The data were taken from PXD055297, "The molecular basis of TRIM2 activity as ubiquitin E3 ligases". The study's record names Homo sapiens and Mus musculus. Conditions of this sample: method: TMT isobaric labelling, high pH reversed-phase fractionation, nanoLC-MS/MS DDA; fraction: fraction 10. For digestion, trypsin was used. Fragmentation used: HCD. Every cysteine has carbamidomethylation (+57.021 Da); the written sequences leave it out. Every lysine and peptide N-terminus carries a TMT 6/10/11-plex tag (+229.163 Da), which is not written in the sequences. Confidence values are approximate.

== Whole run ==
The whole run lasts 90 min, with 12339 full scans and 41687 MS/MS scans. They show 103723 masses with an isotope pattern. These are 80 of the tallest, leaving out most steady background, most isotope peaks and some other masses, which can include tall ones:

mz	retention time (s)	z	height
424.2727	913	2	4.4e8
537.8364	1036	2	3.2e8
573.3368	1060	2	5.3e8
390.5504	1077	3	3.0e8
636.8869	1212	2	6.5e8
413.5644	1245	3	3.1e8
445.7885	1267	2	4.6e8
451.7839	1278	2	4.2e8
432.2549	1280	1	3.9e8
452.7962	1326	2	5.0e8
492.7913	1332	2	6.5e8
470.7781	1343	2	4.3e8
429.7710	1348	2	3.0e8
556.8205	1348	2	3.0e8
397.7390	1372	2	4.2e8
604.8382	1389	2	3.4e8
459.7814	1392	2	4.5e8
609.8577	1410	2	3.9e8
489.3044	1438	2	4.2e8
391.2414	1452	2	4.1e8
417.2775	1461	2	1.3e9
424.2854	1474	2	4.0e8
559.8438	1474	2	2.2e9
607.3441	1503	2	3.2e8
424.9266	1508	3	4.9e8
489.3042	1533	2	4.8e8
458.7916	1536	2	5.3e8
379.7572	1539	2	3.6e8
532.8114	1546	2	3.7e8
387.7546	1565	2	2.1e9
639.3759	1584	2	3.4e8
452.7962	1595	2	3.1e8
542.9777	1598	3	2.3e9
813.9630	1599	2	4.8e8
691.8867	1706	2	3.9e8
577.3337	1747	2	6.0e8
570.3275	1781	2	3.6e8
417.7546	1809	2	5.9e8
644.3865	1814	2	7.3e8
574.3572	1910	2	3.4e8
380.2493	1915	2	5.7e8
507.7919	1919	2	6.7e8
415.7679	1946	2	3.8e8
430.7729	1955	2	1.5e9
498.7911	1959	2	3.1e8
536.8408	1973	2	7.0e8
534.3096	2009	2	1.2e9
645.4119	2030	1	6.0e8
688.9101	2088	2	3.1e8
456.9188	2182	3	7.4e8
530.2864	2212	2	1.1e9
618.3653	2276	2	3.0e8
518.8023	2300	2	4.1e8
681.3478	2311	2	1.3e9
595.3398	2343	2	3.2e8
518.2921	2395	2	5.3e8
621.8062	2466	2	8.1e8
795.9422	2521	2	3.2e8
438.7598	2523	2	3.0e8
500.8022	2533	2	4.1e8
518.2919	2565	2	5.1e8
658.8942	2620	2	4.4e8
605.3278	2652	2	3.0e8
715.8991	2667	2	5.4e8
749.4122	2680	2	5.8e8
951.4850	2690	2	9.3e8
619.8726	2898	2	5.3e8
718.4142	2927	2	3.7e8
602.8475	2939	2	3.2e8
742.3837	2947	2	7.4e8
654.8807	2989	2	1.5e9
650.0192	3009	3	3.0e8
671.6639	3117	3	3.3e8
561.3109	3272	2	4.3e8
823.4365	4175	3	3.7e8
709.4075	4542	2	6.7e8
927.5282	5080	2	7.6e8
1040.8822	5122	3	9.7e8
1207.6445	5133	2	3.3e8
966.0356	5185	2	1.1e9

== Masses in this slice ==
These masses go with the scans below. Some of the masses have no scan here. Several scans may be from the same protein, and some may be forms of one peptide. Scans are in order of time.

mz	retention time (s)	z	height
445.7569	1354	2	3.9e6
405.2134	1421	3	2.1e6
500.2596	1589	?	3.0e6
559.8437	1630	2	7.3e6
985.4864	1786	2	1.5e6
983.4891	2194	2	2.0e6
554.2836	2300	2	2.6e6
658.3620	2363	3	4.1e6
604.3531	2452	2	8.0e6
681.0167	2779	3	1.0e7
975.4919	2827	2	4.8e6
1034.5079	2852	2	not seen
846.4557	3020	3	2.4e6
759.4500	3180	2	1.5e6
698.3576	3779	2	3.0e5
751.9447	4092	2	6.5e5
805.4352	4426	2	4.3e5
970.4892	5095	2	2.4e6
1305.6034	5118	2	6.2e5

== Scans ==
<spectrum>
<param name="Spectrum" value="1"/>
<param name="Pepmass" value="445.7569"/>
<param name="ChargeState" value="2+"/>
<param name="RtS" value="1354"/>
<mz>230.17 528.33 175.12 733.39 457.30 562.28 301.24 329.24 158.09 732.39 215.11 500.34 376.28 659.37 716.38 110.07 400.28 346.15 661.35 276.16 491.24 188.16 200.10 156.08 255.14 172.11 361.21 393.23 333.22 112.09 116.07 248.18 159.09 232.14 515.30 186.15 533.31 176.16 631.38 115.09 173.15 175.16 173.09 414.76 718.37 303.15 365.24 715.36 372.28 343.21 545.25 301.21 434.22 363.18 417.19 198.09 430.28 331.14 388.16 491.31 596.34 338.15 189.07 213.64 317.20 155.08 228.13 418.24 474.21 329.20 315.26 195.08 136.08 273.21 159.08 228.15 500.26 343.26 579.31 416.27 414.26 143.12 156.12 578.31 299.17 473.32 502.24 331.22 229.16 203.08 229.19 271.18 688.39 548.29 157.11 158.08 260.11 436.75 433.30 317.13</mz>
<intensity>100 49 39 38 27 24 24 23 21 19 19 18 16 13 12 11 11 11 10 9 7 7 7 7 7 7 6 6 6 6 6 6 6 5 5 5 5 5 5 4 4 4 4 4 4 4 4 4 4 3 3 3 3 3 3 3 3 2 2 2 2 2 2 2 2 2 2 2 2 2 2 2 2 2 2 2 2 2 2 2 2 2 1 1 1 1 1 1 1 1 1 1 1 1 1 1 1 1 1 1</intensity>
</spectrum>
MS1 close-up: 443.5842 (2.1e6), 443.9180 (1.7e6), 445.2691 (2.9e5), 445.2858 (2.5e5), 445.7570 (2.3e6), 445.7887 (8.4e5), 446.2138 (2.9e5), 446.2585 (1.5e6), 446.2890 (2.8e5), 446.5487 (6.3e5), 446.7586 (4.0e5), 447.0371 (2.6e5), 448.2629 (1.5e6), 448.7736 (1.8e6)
Candidate sequences:
#1 VAGAMGR 0.99
Protein: SUN domain-containing protein 1 (Sun1, Q9D666)
Fragment assignments:
112.09	imm. R-NH3
157.11	y1-H2O
158.09	y1-NH3
175.12	y1
189.07	int MG
200.10	int AGA
203.08	int AM
215.11	y2-NH3
230.17	cleaved tag
232.14	y2
260.11	int GAM
301.24	a1
317.13	int GAMG
329.24	b1
331.14	int AGAM
346.15	y3-NH3
363.18	y3
372.28	a2
400.28	b2
417.19	y4-NH3
434.22	y4
436.75	p-H2O++
457.30	b3
474.21	y5-NH3
491.24	y5
500.34	a4
528.33	b4
545.25	y6-NH3
562.28	y6
631.38	a5
659.37	b5

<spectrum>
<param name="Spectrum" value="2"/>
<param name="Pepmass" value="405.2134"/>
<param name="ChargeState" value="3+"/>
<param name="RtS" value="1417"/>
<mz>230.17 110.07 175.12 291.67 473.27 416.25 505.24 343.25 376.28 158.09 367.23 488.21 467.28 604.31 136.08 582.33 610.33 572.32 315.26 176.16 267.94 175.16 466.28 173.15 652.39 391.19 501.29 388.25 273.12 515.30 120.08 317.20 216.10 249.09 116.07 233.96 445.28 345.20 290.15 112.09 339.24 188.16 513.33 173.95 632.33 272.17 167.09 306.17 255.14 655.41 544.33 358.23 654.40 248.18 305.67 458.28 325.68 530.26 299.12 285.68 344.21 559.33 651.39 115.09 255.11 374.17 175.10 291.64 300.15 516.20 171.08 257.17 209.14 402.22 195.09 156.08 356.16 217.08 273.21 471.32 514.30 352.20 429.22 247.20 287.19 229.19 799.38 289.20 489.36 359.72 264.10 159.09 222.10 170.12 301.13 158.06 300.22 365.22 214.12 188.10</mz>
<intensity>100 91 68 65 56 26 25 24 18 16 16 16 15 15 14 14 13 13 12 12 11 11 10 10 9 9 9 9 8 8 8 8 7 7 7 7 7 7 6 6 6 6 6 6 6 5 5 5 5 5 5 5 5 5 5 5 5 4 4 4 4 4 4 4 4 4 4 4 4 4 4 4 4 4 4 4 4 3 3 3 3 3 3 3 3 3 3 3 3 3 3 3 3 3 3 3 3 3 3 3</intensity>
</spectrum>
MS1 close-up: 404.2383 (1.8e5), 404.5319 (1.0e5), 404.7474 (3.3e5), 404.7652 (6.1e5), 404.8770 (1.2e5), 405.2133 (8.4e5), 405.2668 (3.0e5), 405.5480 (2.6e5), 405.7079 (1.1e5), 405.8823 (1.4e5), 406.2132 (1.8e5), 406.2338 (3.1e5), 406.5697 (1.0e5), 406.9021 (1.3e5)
Candidate sequences:
#1 WGHVNTDR 0.99
Protein: Corepressor interacting with RBPJ 1 (Cir1, Q9DA19)
Fragment assignments:
110.07	imm. H
112.09	imm. R-NH3
158.09	y1-NH3
159.09	imm. W
175.12	y1
230.17	cleaved tag
273.12	y2-NH3
290.15	y2
305.67	b3++
374.17	y3-NH3
388.25	a1
391.19	y3
416.25	b1
445.28	a2
473.27	b2
488.21	y4-NH3
505.24	y4
582.33	a3
604.31	y5
610.33	b3

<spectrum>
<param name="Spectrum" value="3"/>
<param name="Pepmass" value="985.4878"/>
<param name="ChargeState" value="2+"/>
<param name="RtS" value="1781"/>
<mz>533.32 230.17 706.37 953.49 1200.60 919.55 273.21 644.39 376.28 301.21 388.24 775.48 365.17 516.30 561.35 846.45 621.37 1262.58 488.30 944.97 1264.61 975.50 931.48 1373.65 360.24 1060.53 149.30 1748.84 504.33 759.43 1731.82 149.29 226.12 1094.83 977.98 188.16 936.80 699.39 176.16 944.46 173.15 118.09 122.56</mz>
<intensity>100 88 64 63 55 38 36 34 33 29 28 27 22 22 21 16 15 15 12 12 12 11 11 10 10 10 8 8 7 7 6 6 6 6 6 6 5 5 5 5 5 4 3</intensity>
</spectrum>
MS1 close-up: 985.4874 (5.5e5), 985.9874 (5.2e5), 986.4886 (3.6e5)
Candidate sequences:
#1 ASQW[Trp->Kynurenin]PQESDM[Oxidation]GQK 0.90
Protein: SUN domain-containing protein 1 (Sun1, Q9D666)
Fragment assignments:
230.17	cleaved tag
273.21	a1
301.21	b1
360.24	a2
376.28	y1
388.24	b2
488.30	a3
504.33	y2
516.30	b3
561.35	y3
644.39	y4-CH4SO
706.37	b4
846.45	y6-CH4SO
931.48	b6
953.49	p-CH4SO++
975.50	y7-CH4SO
1060.53	b7
1200.60	y9-CH4SO
1262.58	b9
1264.61	y9

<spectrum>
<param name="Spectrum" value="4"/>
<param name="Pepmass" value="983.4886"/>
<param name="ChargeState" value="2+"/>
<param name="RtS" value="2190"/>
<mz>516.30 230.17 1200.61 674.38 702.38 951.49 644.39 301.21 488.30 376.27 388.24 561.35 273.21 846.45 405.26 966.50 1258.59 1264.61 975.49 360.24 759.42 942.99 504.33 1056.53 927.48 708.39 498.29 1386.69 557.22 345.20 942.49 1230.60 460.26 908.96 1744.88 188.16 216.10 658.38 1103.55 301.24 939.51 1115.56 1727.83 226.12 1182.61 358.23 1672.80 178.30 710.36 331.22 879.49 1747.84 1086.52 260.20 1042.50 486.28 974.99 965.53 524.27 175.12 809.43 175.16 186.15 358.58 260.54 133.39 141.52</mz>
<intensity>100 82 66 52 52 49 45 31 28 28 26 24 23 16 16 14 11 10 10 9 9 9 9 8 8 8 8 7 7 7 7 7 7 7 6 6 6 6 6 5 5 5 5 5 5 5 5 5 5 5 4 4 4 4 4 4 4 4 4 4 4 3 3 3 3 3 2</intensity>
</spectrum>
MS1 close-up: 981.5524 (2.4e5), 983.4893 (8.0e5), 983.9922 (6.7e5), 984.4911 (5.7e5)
Compared with scan 3, this peptide measures about 4.00 Da lighter. Recurring here: that scan's b1, b2, b3, y1, y2, y3 and y9. Shifted by that mass: scan 3's b4 to 702.38, b6 to 927.48, b7 to 1056.53, b9 to 1258.59.
Candidate sequences:
#1 ASQWPQESDM[Oxidation]GQK 0.99
Protein: SUN domain-containing protein 1 (Sun1, Q9D666)
Fragment assignments:
216.10	int SQ
226.12	int PQ
230.17	cleaved tag
273.21	a1
301.21	b1
360.24	a2
376.27	y1
388.24	b2
488.30	a3
498.29	b3-H2O
504.33	y2
516.30	b3
557.22	int PQESD
561.35	y3
644.39	y4-CH4SO
674.38	a4
702.38	b4
708.39	y4
759.42	y5-CH4SO
846.45	y6-CH4SO
927.48	b6
951.49	p-CH4SO++
974.99	p-NH3++
975.49	y7-CH4SO
1056.53	b7
1103.55	y8-CH4SO
1200.61	y9-CH4SO
1230.60	a9
1258.59	b9
1264.61	y9

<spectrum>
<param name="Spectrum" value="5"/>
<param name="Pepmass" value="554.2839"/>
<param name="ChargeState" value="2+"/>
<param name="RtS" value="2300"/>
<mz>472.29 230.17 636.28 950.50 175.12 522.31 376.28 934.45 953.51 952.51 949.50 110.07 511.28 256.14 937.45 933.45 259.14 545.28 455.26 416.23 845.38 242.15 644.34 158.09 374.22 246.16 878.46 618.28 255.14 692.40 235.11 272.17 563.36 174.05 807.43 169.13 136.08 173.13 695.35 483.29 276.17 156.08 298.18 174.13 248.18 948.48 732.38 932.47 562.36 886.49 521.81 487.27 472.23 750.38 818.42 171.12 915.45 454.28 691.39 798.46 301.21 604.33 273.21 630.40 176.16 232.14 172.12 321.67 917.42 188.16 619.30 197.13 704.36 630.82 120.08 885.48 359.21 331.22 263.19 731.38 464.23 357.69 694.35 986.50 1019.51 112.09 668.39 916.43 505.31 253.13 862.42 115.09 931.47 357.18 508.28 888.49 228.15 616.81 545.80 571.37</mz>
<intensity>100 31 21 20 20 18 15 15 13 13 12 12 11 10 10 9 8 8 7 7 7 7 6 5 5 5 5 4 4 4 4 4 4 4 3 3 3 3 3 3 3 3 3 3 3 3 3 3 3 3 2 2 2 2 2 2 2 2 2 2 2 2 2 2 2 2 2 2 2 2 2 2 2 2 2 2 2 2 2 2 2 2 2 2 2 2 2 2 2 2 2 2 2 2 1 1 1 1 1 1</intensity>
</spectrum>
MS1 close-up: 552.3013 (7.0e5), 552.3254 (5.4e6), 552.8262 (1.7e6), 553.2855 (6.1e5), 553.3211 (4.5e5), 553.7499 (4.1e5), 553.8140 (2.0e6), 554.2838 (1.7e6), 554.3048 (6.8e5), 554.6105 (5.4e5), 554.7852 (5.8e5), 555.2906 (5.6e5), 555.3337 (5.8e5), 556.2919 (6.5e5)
Candidate sequences: unassigned

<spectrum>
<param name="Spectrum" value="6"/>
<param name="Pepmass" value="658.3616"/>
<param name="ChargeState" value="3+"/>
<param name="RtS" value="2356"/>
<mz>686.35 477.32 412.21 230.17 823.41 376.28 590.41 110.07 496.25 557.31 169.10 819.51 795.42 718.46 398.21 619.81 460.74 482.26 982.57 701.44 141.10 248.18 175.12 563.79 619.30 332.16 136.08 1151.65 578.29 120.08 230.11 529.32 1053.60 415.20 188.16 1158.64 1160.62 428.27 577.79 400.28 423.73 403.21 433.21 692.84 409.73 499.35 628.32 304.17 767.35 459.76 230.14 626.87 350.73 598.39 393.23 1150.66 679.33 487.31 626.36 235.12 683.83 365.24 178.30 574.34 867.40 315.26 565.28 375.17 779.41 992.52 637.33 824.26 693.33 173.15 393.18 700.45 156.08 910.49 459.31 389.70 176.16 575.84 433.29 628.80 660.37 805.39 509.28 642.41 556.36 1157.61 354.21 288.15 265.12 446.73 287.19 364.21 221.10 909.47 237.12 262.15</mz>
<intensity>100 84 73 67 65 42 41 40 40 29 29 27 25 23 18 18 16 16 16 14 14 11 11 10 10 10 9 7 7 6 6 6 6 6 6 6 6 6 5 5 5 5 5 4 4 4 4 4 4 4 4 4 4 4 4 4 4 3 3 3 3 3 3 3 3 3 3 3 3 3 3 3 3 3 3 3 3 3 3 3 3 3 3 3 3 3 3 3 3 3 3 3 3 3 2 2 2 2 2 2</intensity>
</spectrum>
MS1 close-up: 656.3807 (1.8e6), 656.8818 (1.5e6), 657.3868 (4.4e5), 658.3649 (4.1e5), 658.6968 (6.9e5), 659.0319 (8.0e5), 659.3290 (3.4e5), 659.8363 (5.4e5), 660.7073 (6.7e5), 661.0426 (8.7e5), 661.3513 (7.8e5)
Candidate sequences:
#1 PTEEHPAYTQITK 0.99
Protein: Secretory carrier-associated membrane protein 1 (Scamp1, Q8K021)
Fragment assignments:
110.07	imm. H
136.08	imm. Y
141.10	int PA-CO
169.10	int PA
230.11	int TQ
230.17	cleaved tag
235.12	int HP
237.12	int YT-CO
265.12	int YT
287.19	y3-NH3++
332.16	int PAY
350.73	y4-H2O++
375.17	int YTQ-H2O
376.28	y1
393.18	int YTQ
400.28	a2
403.21	b5-H2O++
412.21	b5++
428.27	b2
433.21	int PAYT
459.31	y2-H2O
460.74	b6++
477.32	y2
496.25	b7++
529.32	a3
557.31	b3
575.84	y8++
577.79	b8++
578.29	b8++ isotope
590.41	y3
619.30	b9-H2O++
683.83	b10-NH3++
686.35	b4
700.45	y4-H2O
701.44	y4-NH3
718.46	y4
795.42	a5
805.39	b5-H2O
819.51	y5
823.41	b5
982.57	y6
1053.60	y7
1150.66	y8

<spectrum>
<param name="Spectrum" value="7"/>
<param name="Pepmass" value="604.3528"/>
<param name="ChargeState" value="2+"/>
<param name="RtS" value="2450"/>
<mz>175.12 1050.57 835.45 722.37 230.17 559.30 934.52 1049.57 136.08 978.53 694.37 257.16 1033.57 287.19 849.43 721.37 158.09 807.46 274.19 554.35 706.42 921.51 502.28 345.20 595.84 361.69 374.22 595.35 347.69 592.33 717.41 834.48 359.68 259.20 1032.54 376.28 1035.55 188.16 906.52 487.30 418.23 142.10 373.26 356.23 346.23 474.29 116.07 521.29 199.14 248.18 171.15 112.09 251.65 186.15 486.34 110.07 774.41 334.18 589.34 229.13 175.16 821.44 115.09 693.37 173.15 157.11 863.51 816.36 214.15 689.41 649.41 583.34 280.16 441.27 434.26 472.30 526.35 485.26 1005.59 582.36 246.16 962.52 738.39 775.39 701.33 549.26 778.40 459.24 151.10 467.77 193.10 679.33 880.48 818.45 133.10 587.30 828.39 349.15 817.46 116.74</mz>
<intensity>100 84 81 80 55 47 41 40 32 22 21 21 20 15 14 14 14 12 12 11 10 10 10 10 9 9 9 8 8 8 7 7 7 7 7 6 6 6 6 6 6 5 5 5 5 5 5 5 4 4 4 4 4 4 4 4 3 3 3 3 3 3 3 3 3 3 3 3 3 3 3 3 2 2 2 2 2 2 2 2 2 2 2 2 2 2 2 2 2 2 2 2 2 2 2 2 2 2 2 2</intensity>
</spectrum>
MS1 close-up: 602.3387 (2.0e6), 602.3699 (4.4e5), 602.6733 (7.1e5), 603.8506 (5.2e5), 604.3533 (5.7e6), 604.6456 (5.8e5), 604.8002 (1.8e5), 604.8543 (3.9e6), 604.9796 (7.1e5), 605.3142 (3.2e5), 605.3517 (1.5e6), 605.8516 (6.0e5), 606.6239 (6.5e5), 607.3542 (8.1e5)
Candidate sequences:
#1 GSQGYLVVR 0.99
Protein: SUN domain-containing protein 1 (Sun1, Q9D666)
Fragment assignments:
112.09	imm. R-NH3
136.08	imm. Y
157.11	y1-H2O
158.09	y1-NH3
171.15	int VV-CO
175.12	y1
199.14	int VV
230.17	cleaved tag
257.16	y2-NH3
259.20	a1
274.19	y2
287.19	b1
334.18	int GYL
346.23	a2
349.15	int QGY
356.23	y3-NH3
373.26	y3
374.22	b2
474.29	a3
485.26	b3-NH3
486.34	y4
502.28	b3
559.30	b4
595.35	p-H2O++
595.84	p-NH3++
649.41	y5
694.37	a5
706.42	y6
722.37	b5
807.46	a6
834.48	y7
835.45	b6
906.52	a7
934.52	b7

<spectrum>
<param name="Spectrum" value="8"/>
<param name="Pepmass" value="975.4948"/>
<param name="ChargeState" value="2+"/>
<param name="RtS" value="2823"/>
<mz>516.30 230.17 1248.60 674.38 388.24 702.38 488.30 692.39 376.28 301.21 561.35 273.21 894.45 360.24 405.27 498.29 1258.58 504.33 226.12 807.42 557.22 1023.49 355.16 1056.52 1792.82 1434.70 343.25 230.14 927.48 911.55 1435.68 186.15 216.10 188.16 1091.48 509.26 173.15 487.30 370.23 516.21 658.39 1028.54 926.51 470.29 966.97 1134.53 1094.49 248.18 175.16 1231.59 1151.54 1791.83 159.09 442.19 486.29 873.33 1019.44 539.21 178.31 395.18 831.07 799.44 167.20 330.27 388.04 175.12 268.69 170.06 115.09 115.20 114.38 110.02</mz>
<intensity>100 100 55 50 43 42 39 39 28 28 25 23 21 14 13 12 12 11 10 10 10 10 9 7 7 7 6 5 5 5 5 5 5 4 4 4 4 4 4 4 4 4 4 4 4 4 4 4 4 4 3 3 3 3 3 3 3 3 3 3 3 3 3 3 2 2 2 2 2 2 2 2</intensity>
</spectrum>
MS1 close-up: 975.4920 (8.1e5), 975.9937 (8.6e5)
Against scan 4, this peptide measures about 15.99 Da lighter. The peaks in common include that scan's b3, b4, b6, b7, b9, y1, y2 and y3. Shifted by that mass: that scan's y4 to 692.39, y9 to 1248.60.
Candidate sequences:
#1 ASQWPQESDMGQK 0.99
Protein: SUN domain-containing protein 1 (Sun1, Q9D666)
Fragment assignments:
159.09	imm. W
216.10	int SQ
226.12	int PQ
230.17	cleaved tag
273.21	a1
301.21	b1
355.16	int PQE
360.24	a2
370.23	b2-H2O
376.28	y1
388.24	b2
442.19	int PQES
487.30	y2-NH3
488.30	a3
498.29	b3-H2O
504.33	y2
516.30	b3
557.22	int PQESD
561.35	y3
674.38	y4-H2O
692.39	y4
702.38	b4
807.42	y5
894.45	y6
927.48	b6
966.97	p-NH3++
1023.49	y7
1028.54	a7
1056.52	b7
1134.53	y8-NH3
1151.54	y8
1231.59	y9-NH3
1248.60	y9
1258.58	b9
1434.70	y10

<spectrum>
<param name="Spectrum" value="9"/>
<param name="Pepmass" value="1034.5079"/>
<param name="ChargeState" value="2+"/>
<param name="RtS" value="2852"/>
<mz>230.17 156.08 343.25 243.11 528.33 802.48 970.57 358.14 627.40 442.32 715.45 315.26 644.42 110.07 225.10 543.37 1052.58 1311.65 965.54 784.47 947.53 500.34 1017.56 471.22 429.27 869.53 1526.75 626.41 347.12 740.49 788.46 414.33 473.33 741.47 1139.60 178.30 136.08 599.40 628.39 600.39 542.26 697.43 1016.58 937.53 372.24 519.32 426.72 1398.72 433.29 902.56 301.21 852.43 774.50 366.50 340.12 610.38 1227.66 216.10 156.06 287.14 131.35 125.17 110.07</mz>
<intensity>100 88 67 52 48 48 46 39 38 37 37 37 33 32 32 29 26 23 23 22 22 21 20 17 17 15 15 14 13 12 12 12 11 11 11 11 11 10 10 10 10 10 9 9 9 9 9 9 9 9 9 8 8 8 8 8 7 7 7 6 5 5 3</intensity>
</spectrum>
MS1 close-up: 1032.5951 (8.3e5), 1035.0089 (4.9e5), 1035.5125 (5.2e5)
Candidate sequences:
#1 LVTTASYSSGDSQAIDSH 0.99
Protein: SUN domain-containing protein 1 (Sun1, Q9D666)
Fragment assignments:
110.07	imm. H
136.08	imm. Y
156.08	y1
216.10	int SQ
225.10	y2-H2O
230.17	cleaved tag
243.11	y2
287.14	int SQA
315.26	a1
340.12	y3-H2O
343.25	b1
347.12	int SSGD
358.14	y3
414.33	a2
442.32	b2
471.22	y4
542.26	y5
543.37	b3
626.41	b4-H2O
644.42	b4
715.45	b5
784.47	b6-H2O
802.48	b6
947.53	b7-H2O
965.54	b7
1052.58	b8
1311.65	b11
1526.75	b13

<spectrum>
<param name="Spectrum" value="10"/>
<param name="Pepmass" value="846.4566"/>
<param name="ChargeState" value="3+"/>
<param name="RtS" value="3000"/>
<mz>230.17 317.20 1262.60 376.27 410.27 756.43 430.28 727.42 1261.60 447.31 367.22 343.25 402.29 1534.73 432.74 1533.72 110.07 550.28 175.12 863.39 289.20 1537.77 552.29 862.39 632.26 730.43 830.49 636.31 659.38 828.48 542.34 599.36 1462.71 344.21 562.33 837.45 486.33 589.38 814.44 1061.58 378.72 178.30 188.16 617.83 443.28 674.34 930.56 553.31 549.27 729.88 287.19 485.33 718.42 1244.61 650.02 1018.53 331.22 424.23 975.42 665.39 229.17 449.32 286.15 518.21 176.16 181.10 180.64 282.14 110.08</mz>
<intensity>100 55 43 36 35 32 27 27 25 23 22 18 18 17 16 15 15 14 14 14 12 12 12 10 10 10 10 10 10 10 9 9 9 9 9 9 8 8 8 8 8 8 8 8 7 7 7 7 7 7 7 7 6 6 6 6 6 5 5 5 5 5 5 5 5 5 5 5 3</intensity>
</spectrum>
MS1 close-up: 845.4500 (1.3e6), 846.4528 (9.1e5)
Candidate sequences:
#1 NVVGQHLQEM[Oxidation]GTIEPPDAK 0.90
Protein: SUN domain-containing protein 1 (Sun1, Q9D666)
Fragment assignments:
110.07	imm. H
230.17	cleaved tag
344.21	b1
376.27	y1
378.72	y5++
424.23	b6-NH3++
430.28	y2-NH3
432.74	b6++
443.28	b2
447.31	y2
542.34	b3
553.31	b8++
562.33	y3
599.36	b4
617.83	b9++
659.38	y4
727.42	b5
756.43	y5

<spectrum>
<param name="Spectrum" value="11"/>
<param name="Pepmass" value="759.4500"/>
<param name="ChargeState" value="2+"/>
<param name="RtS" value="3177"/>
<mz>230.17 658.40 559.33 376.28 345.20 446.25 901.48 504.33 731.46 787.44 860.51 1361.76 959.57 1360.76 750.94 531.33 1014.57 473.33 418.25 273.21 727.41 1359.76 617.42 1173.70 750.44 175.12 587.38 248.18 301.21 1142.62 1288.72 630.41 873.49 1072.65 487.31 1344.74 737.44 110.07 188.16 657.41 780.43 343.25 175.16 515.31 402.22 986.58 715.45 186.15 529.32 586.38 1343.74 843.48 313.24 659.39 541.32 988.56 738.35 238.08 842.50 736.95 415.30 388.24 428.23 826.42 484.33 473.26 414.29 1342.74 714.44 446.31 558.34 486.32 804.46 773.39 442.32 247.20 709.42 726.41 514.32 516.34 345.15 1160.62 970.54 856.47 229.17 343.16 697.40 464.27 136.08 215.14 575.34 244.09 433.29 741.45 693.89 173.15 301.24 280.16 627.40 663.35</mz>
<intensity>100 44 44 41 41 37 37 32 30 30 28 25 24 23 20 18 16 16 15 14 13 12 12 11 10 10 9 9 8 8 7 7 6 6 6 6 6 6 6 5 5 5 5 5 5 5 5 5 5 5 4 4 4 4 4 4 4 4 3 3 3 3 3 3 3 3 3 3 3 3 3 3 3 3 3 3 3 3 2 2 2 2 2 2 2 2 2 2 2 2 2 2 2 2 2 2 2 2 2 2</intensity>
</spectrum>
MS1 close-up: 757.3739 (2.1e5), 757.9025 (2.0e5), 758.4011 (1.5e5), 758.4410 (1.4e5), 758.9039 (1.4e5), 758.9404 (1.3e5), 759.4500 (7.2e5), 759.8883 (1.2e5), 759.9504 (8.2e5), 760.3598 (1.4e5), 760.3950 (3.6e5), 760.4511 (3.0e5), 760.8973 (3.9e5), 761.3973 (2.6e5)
Candidate sequences:
#1 DTIVENIQK 0.99
Protein: DNA polymerase alpha catalytic subunit (Pola1, P33609)
Fragment assignments:
215.14	int TI
230.17	cleaved tag
244.09	int EN
343.16	int VEN
345.20	b1
376.28	y1
418.25	a2
428.23	b2-H2O
446.25	b2
486.32	y2-H2O
487.31	y2-NH3
504.33	y2
531.33	a3
541.32	b3-H2O
559.33	b3
617.42	y3
630.41	a4
658.40	b4
714.44	y4-NH3
731.46	y4
750.44	p-H2O++
750.94	p-NH3++
787.44	b5
843.48	y5-NH3
860.51	y5
873.49	a6
901.48	b6
959.57	y6
1014.57	b7
1072.65	y7
1142.62	b8
1173.70	y8

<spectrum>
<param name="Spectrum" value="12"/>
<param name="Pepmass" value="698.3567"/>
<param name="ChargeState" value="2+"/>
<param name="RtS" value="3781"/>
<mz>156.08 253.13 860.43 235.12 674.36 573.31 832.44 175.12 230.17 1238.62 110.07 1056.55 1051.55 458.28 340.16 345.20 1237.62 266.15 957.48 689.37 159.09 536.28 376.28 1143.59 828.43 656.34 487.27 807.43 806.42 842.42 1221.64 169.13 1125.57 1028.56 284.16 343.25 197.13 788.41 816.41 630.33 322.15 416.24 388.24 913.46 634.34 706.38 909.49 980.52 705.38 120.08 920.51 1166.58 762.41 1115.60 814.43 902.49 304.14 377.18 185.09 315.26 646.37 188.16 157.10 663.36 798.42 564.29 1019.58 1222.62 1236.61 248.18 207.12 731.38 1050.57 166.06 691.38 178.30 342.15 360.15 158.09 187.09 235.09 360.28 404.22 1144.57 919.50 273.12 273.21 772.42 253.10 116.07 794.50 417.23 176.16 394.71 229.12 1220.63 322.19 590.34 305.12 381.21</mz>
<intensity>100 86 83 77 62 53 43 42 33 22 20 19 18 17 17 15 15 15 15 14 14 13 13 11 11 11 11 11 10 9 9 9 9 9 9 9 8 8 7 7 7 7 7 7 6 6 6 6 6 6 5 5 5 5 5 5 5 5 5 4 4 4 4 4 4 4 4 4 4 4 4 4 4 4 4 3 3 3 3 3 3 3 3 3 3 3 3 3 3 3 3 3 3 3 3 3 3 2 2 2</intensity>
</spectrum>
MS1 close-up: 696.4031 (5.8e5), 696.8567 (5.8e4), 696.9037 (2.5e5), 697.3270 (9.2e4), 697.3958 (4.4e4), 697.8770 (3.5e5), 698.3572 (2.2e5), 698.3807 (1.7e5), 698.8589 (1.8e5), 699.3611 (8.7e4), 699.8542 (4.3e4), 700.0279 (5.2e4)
Candidate sequences:
#1 LDDTWPVSPH 0.99
Protein: HCLS1-associated protein X-1 (Hax1, O35387)
Fragment assignments:
110.07	imm. H
156.08	y1
157.10	int SP-CO
159.09	imm. W
169.13	int PV-CO
185.09	int SP
197.13	int PV
230.17	cleaved tag
235.12	y2-H2O
253.13	y2
266.15	int PVS-H2O
284.16	int PVS
315.26	a1
322.15	y3-H2O
340.16	y3
343.25	b1
381.21	int PVSP
458.28	b2
536.28	y5
573.31	b3
656.34	b4-H2O
674.36	b4
832.44	a5
842.42	b5-H2O
860.43	b5
957.48	b6
1028.56	a7
1056.55	b7
1115.60	a8
1125.57	b8-H2O
1143.59	b8
1222.62	b9-H2O

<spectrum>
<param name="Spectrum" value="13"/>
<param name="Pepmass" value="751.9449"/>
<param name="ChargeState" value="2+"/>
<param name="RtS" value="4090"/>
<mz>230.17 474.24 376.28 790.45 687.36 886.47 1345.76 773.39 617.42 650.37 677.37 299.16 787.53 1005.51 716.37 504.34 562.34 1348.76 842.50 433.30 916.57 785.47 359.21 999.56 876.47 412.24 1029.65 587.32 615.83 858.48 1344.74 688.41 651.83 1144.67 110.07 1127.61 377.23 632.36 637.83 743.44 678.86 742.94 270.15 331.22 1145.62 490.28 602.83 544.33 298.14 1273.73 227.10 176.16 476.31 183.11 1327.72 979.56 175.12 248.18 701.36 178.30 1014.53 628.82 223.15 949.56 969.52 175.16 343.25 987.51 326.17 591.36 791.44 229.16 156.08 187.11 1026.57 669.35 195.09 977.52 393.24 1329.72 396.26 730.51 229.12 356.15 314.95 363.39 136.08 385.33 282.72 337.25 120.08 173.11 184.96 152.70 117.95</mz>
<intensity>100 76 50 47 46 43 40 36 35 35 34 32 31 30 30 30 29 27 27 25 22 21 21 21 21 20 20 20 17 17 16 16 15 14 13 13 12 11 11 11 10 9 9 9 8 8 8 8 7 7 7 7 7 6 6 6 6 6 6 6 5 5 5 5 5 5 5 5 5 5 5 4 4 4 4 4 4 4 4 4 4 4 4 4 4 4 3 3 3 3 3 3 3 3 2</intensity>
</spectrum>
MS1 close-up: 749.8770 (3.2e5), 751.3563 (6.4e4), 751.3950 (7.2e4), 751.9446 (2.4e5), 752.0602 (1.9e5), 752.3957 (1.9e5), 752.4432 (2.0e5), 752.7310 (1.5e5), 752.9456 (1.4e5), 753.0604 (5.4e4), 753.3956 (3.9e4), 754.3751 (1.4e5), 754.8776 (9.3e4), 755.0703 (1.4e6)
Candidate sequences:
#1 EDIEGILQK 0.99
Protein: Pseudouridylate synthase TRUB1 (Trub1, Q8C0D0)
Fragment assignments:
230.17	cleaved tag
331.22	a1
359.21	b1
376.28	y1
474.24	b2
504.34	y2
587.32	b3
617.42	y3
716.37	b4
730.51	y4
742.94	p-H2O++
743.44	p-NH3++
773.39	b5
787.53	y5
858.48	a6
886.47	b6
916.57	y6
999.56	b7
1029.65	y7
1127.61	b8

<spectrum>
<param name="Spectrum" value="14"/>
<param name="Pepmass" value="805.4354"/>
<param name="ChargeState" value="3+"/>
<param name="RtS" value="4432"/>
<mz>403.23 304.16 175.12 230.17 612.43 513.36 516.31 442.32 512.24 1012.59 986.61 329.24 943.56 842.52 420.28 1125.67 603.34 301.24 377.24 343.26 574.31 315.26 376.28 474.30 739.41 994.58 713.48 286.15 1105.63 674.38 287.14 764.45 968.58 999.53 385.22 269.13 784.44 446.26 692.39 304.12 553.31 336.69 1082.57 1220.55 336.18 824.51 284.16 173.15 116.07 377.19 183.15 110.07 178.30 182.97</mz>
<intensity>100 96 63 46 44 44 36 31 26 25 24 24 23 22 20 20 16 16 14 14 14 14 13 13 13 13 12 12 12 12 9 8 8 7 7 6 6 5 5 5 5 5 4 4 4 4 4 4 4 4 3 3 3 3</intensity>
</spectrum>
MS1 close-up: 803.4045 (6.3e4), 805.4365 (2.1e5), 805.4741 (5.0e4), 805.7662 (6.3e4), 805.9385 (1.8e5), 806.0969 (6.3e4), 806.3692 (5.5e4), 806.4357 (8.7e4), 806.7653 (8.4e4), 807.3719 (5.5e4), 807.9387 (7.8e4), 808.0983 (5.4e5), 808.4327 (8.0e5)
Candidate sequences: unidentified

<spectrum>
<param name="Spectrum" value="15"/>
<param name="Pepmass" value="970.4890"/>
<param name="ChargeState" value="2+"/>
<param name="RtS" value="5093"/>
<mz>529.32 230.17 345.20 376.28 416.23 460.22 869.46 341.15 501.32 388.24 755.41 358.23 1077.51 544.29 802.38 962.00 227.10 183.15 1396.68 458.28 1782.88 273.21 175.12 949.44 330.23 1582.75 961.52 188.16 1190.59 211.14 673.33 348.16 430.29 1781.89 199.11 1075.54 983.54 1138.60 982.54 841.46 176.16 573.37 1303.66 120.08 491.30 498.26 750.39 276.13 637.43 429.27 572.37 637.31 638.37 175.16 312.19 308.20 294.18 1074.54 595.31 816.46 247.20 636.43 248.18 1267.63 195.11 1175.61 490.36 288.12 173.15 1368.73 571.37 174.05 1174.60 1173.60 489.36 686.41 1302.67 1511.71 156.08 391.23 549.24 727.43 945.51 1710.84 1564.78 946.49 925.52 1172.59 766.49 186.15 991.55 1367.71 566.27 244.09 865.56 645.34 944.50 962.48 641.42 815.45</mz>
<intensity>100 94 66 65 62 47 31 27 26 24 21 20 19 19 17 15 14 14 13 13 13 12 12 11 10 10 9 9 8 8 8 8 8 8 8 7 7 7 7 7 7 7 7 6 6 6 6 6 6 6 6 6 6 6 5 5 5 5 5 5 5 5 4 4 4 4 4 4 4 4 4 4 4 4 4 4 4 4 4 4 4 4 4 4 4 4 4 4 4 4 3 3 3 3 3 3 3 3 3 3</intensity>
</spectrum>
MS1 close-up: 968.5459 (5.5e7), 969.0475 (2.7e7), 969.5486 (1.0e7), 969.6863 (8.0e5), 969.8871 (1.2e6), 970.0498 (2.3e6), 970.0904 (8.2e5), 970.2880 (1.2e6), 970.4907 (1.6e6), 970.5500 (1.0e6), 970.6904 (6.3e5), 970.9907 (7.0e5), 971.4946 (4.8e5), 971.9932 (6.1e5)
Candidate sequences:
#1 QADEEFQILANSW[Trp->Kynurenin]R 0.90
Protein: Dolichyl-diphosphooligosaccharide--protein glycosyltransferase subunit MAGT1 (Magt1, Q9CQY5)
Fragment assignments:
120.08	imm. F
175.12	y1
230.17	cleaved tag
330.23	a1
348.16	y2-NH3
358.23	b1
429.27	b2
544.29	b3
549.24	y4-NH3
566.27	y4
637.31	y5
645.34	a4
673.33	b4
750.39	y6
802.38	b5
949.44	b6
1077.51	b7
1138.60	y9
1190.59	b8
1267.63	y10
1303.66	b9
1396.68	y11
1511.71	y12
1582.75	y13

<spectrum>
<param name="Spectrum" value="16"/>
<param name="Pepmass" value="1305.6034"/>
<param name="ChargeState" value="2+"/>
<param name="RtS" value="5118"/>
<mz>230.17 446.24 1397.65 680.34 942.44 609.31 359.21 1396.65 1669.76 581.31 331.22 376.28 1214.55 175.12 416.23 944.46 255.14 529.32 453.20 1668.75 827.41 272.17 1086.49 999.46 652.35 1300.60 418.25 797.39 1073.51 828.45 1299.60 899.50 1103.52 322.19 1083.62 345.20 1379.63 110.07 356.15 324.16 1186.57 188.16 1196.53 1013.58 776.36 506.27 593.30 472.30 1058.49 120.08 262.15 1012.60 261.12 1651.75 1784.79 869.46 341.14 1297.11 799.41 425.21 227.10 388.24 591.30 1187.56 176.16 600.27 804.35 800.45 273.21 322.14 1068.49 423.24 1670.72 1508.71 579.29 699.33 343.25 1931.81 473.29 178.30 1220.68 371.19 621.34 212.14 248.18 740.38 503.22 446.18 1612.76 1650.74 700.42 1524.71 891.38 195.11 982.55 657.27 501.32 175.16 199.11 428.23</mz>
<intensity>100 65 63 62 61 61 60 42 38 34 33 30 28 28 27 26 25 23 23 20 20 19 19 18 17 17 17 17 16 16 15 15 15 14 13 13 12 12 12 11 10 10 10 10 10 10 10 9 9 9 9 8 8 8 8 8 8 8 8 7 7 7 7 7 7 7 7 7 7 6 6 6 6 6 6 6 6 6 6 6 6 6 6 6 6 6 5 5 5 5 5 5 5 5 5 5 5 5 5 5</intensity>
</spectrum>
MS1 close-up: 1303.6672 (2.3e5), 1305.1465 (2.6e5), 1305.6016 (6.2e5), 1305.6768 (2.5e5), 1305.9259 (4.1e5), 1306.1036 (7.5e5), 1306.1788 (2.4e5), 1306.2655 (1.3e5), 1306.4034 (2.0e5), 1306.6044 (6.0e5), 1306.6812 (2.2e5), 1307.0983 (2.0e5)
Candidate sequences:
#1 ESYAFDGSQPPEEFGFSFSPR 0.99
Protein: HCLS1-associated protein X-1 (Hax1, O35387)
Fragment assignments:
120.08	imm. F
175.12	y1
195.11	int PP
199.11	int PE-CO
227.10	int PE
230.17	cleaved tag
255.14	y2-NH3
272.17	y2
322.14	int SYA
324.16	int PPE
331.22	a1
356.15	int PEE
359.21	b1
418.25	a2
428.23	b2-H2O
446.24	b2
453.20	int PPEE
506.27	y4
581.31	a3
591.30	b3-H2O
593.30	y5
600.27	int PPEEF
609.31	b3
652.35	a4
680.34	b4
740.38	y6
797.39	y7
799.41	a5
827.41	b5
942.44	b6
944.46	y8
999.46	b7
1068.49	b8-H2O
1073.51	y9
1086.49	b8
1196.53	b9-H2O
1214.55	b9
1299.60	y11
1300.60	y11 isotope
1379.63	y12-NH3
1396.65	y12
1397.65	y12 isotope
1524.71	y13
1650.74	y15-H2O
1651.75	y15-H2O isotope
1668.75	y15
1669.76	y15 isotope

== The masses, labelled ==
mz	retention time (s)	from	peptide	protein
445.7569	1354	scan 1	VAGAMGR	Sun1
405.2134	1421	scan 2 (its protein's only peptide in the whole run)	WGHVNTDR	Cir1 (rests on one peptide)
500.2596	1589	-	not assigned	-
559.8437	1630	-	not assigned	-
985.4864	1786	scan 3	ASQW[Trp->Kynurenin]PQESDM[Oxidation]GQK	Sun1
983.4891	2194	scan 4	ASQWPQESDM[Oxidation]GQK	Sun1
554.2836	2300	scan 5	not assigned	-
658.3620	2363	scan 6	PTEEHPAYTQITK	Scamp1
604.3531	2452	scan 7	GSQGYLVVR	Sun1
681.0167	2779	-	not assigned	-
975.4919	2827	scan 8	ASQWPQESDMGQK	Sun1
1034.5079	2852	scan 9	LVTTASYSSGDSQAIDSH	Sun1
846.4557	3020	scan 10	NVVGQHLQEM[Oxidation]GTIEPPDAK	Sun1
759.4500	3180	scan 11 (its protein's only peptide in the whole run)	DTIVENIQK	Pola1 (rests on one peptide)
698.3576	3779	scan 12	LDDTWPVSPH	Hax1
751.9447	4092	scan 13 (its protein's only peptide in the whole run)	EDIEGILQK	Trub1 (rests on one peptide)
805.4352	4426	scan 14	not assigned	-
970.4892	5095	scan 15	QADEEFQILANSW[Trp->Kynurenin]R	Magt1
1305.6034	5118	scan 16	ESYAFDGSQPPEEFGFSFSPR	Hax1

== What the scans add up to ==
- Scans 1, 3, 4, 7, 8, 9 and 10: 5 peptides of SUN domain-containing protein 1 (Sun1, Q9D666). These scans cover residues 58-75, 332-338, 481-493, 538-556 and 802-810 of its 913 residues.
- Scans 12 and 16: 2 peptides of HCLS1-associated protein X-1 (Hax1, O35387). These scans cover residues 51-71 and 170-179 of its 280 residues.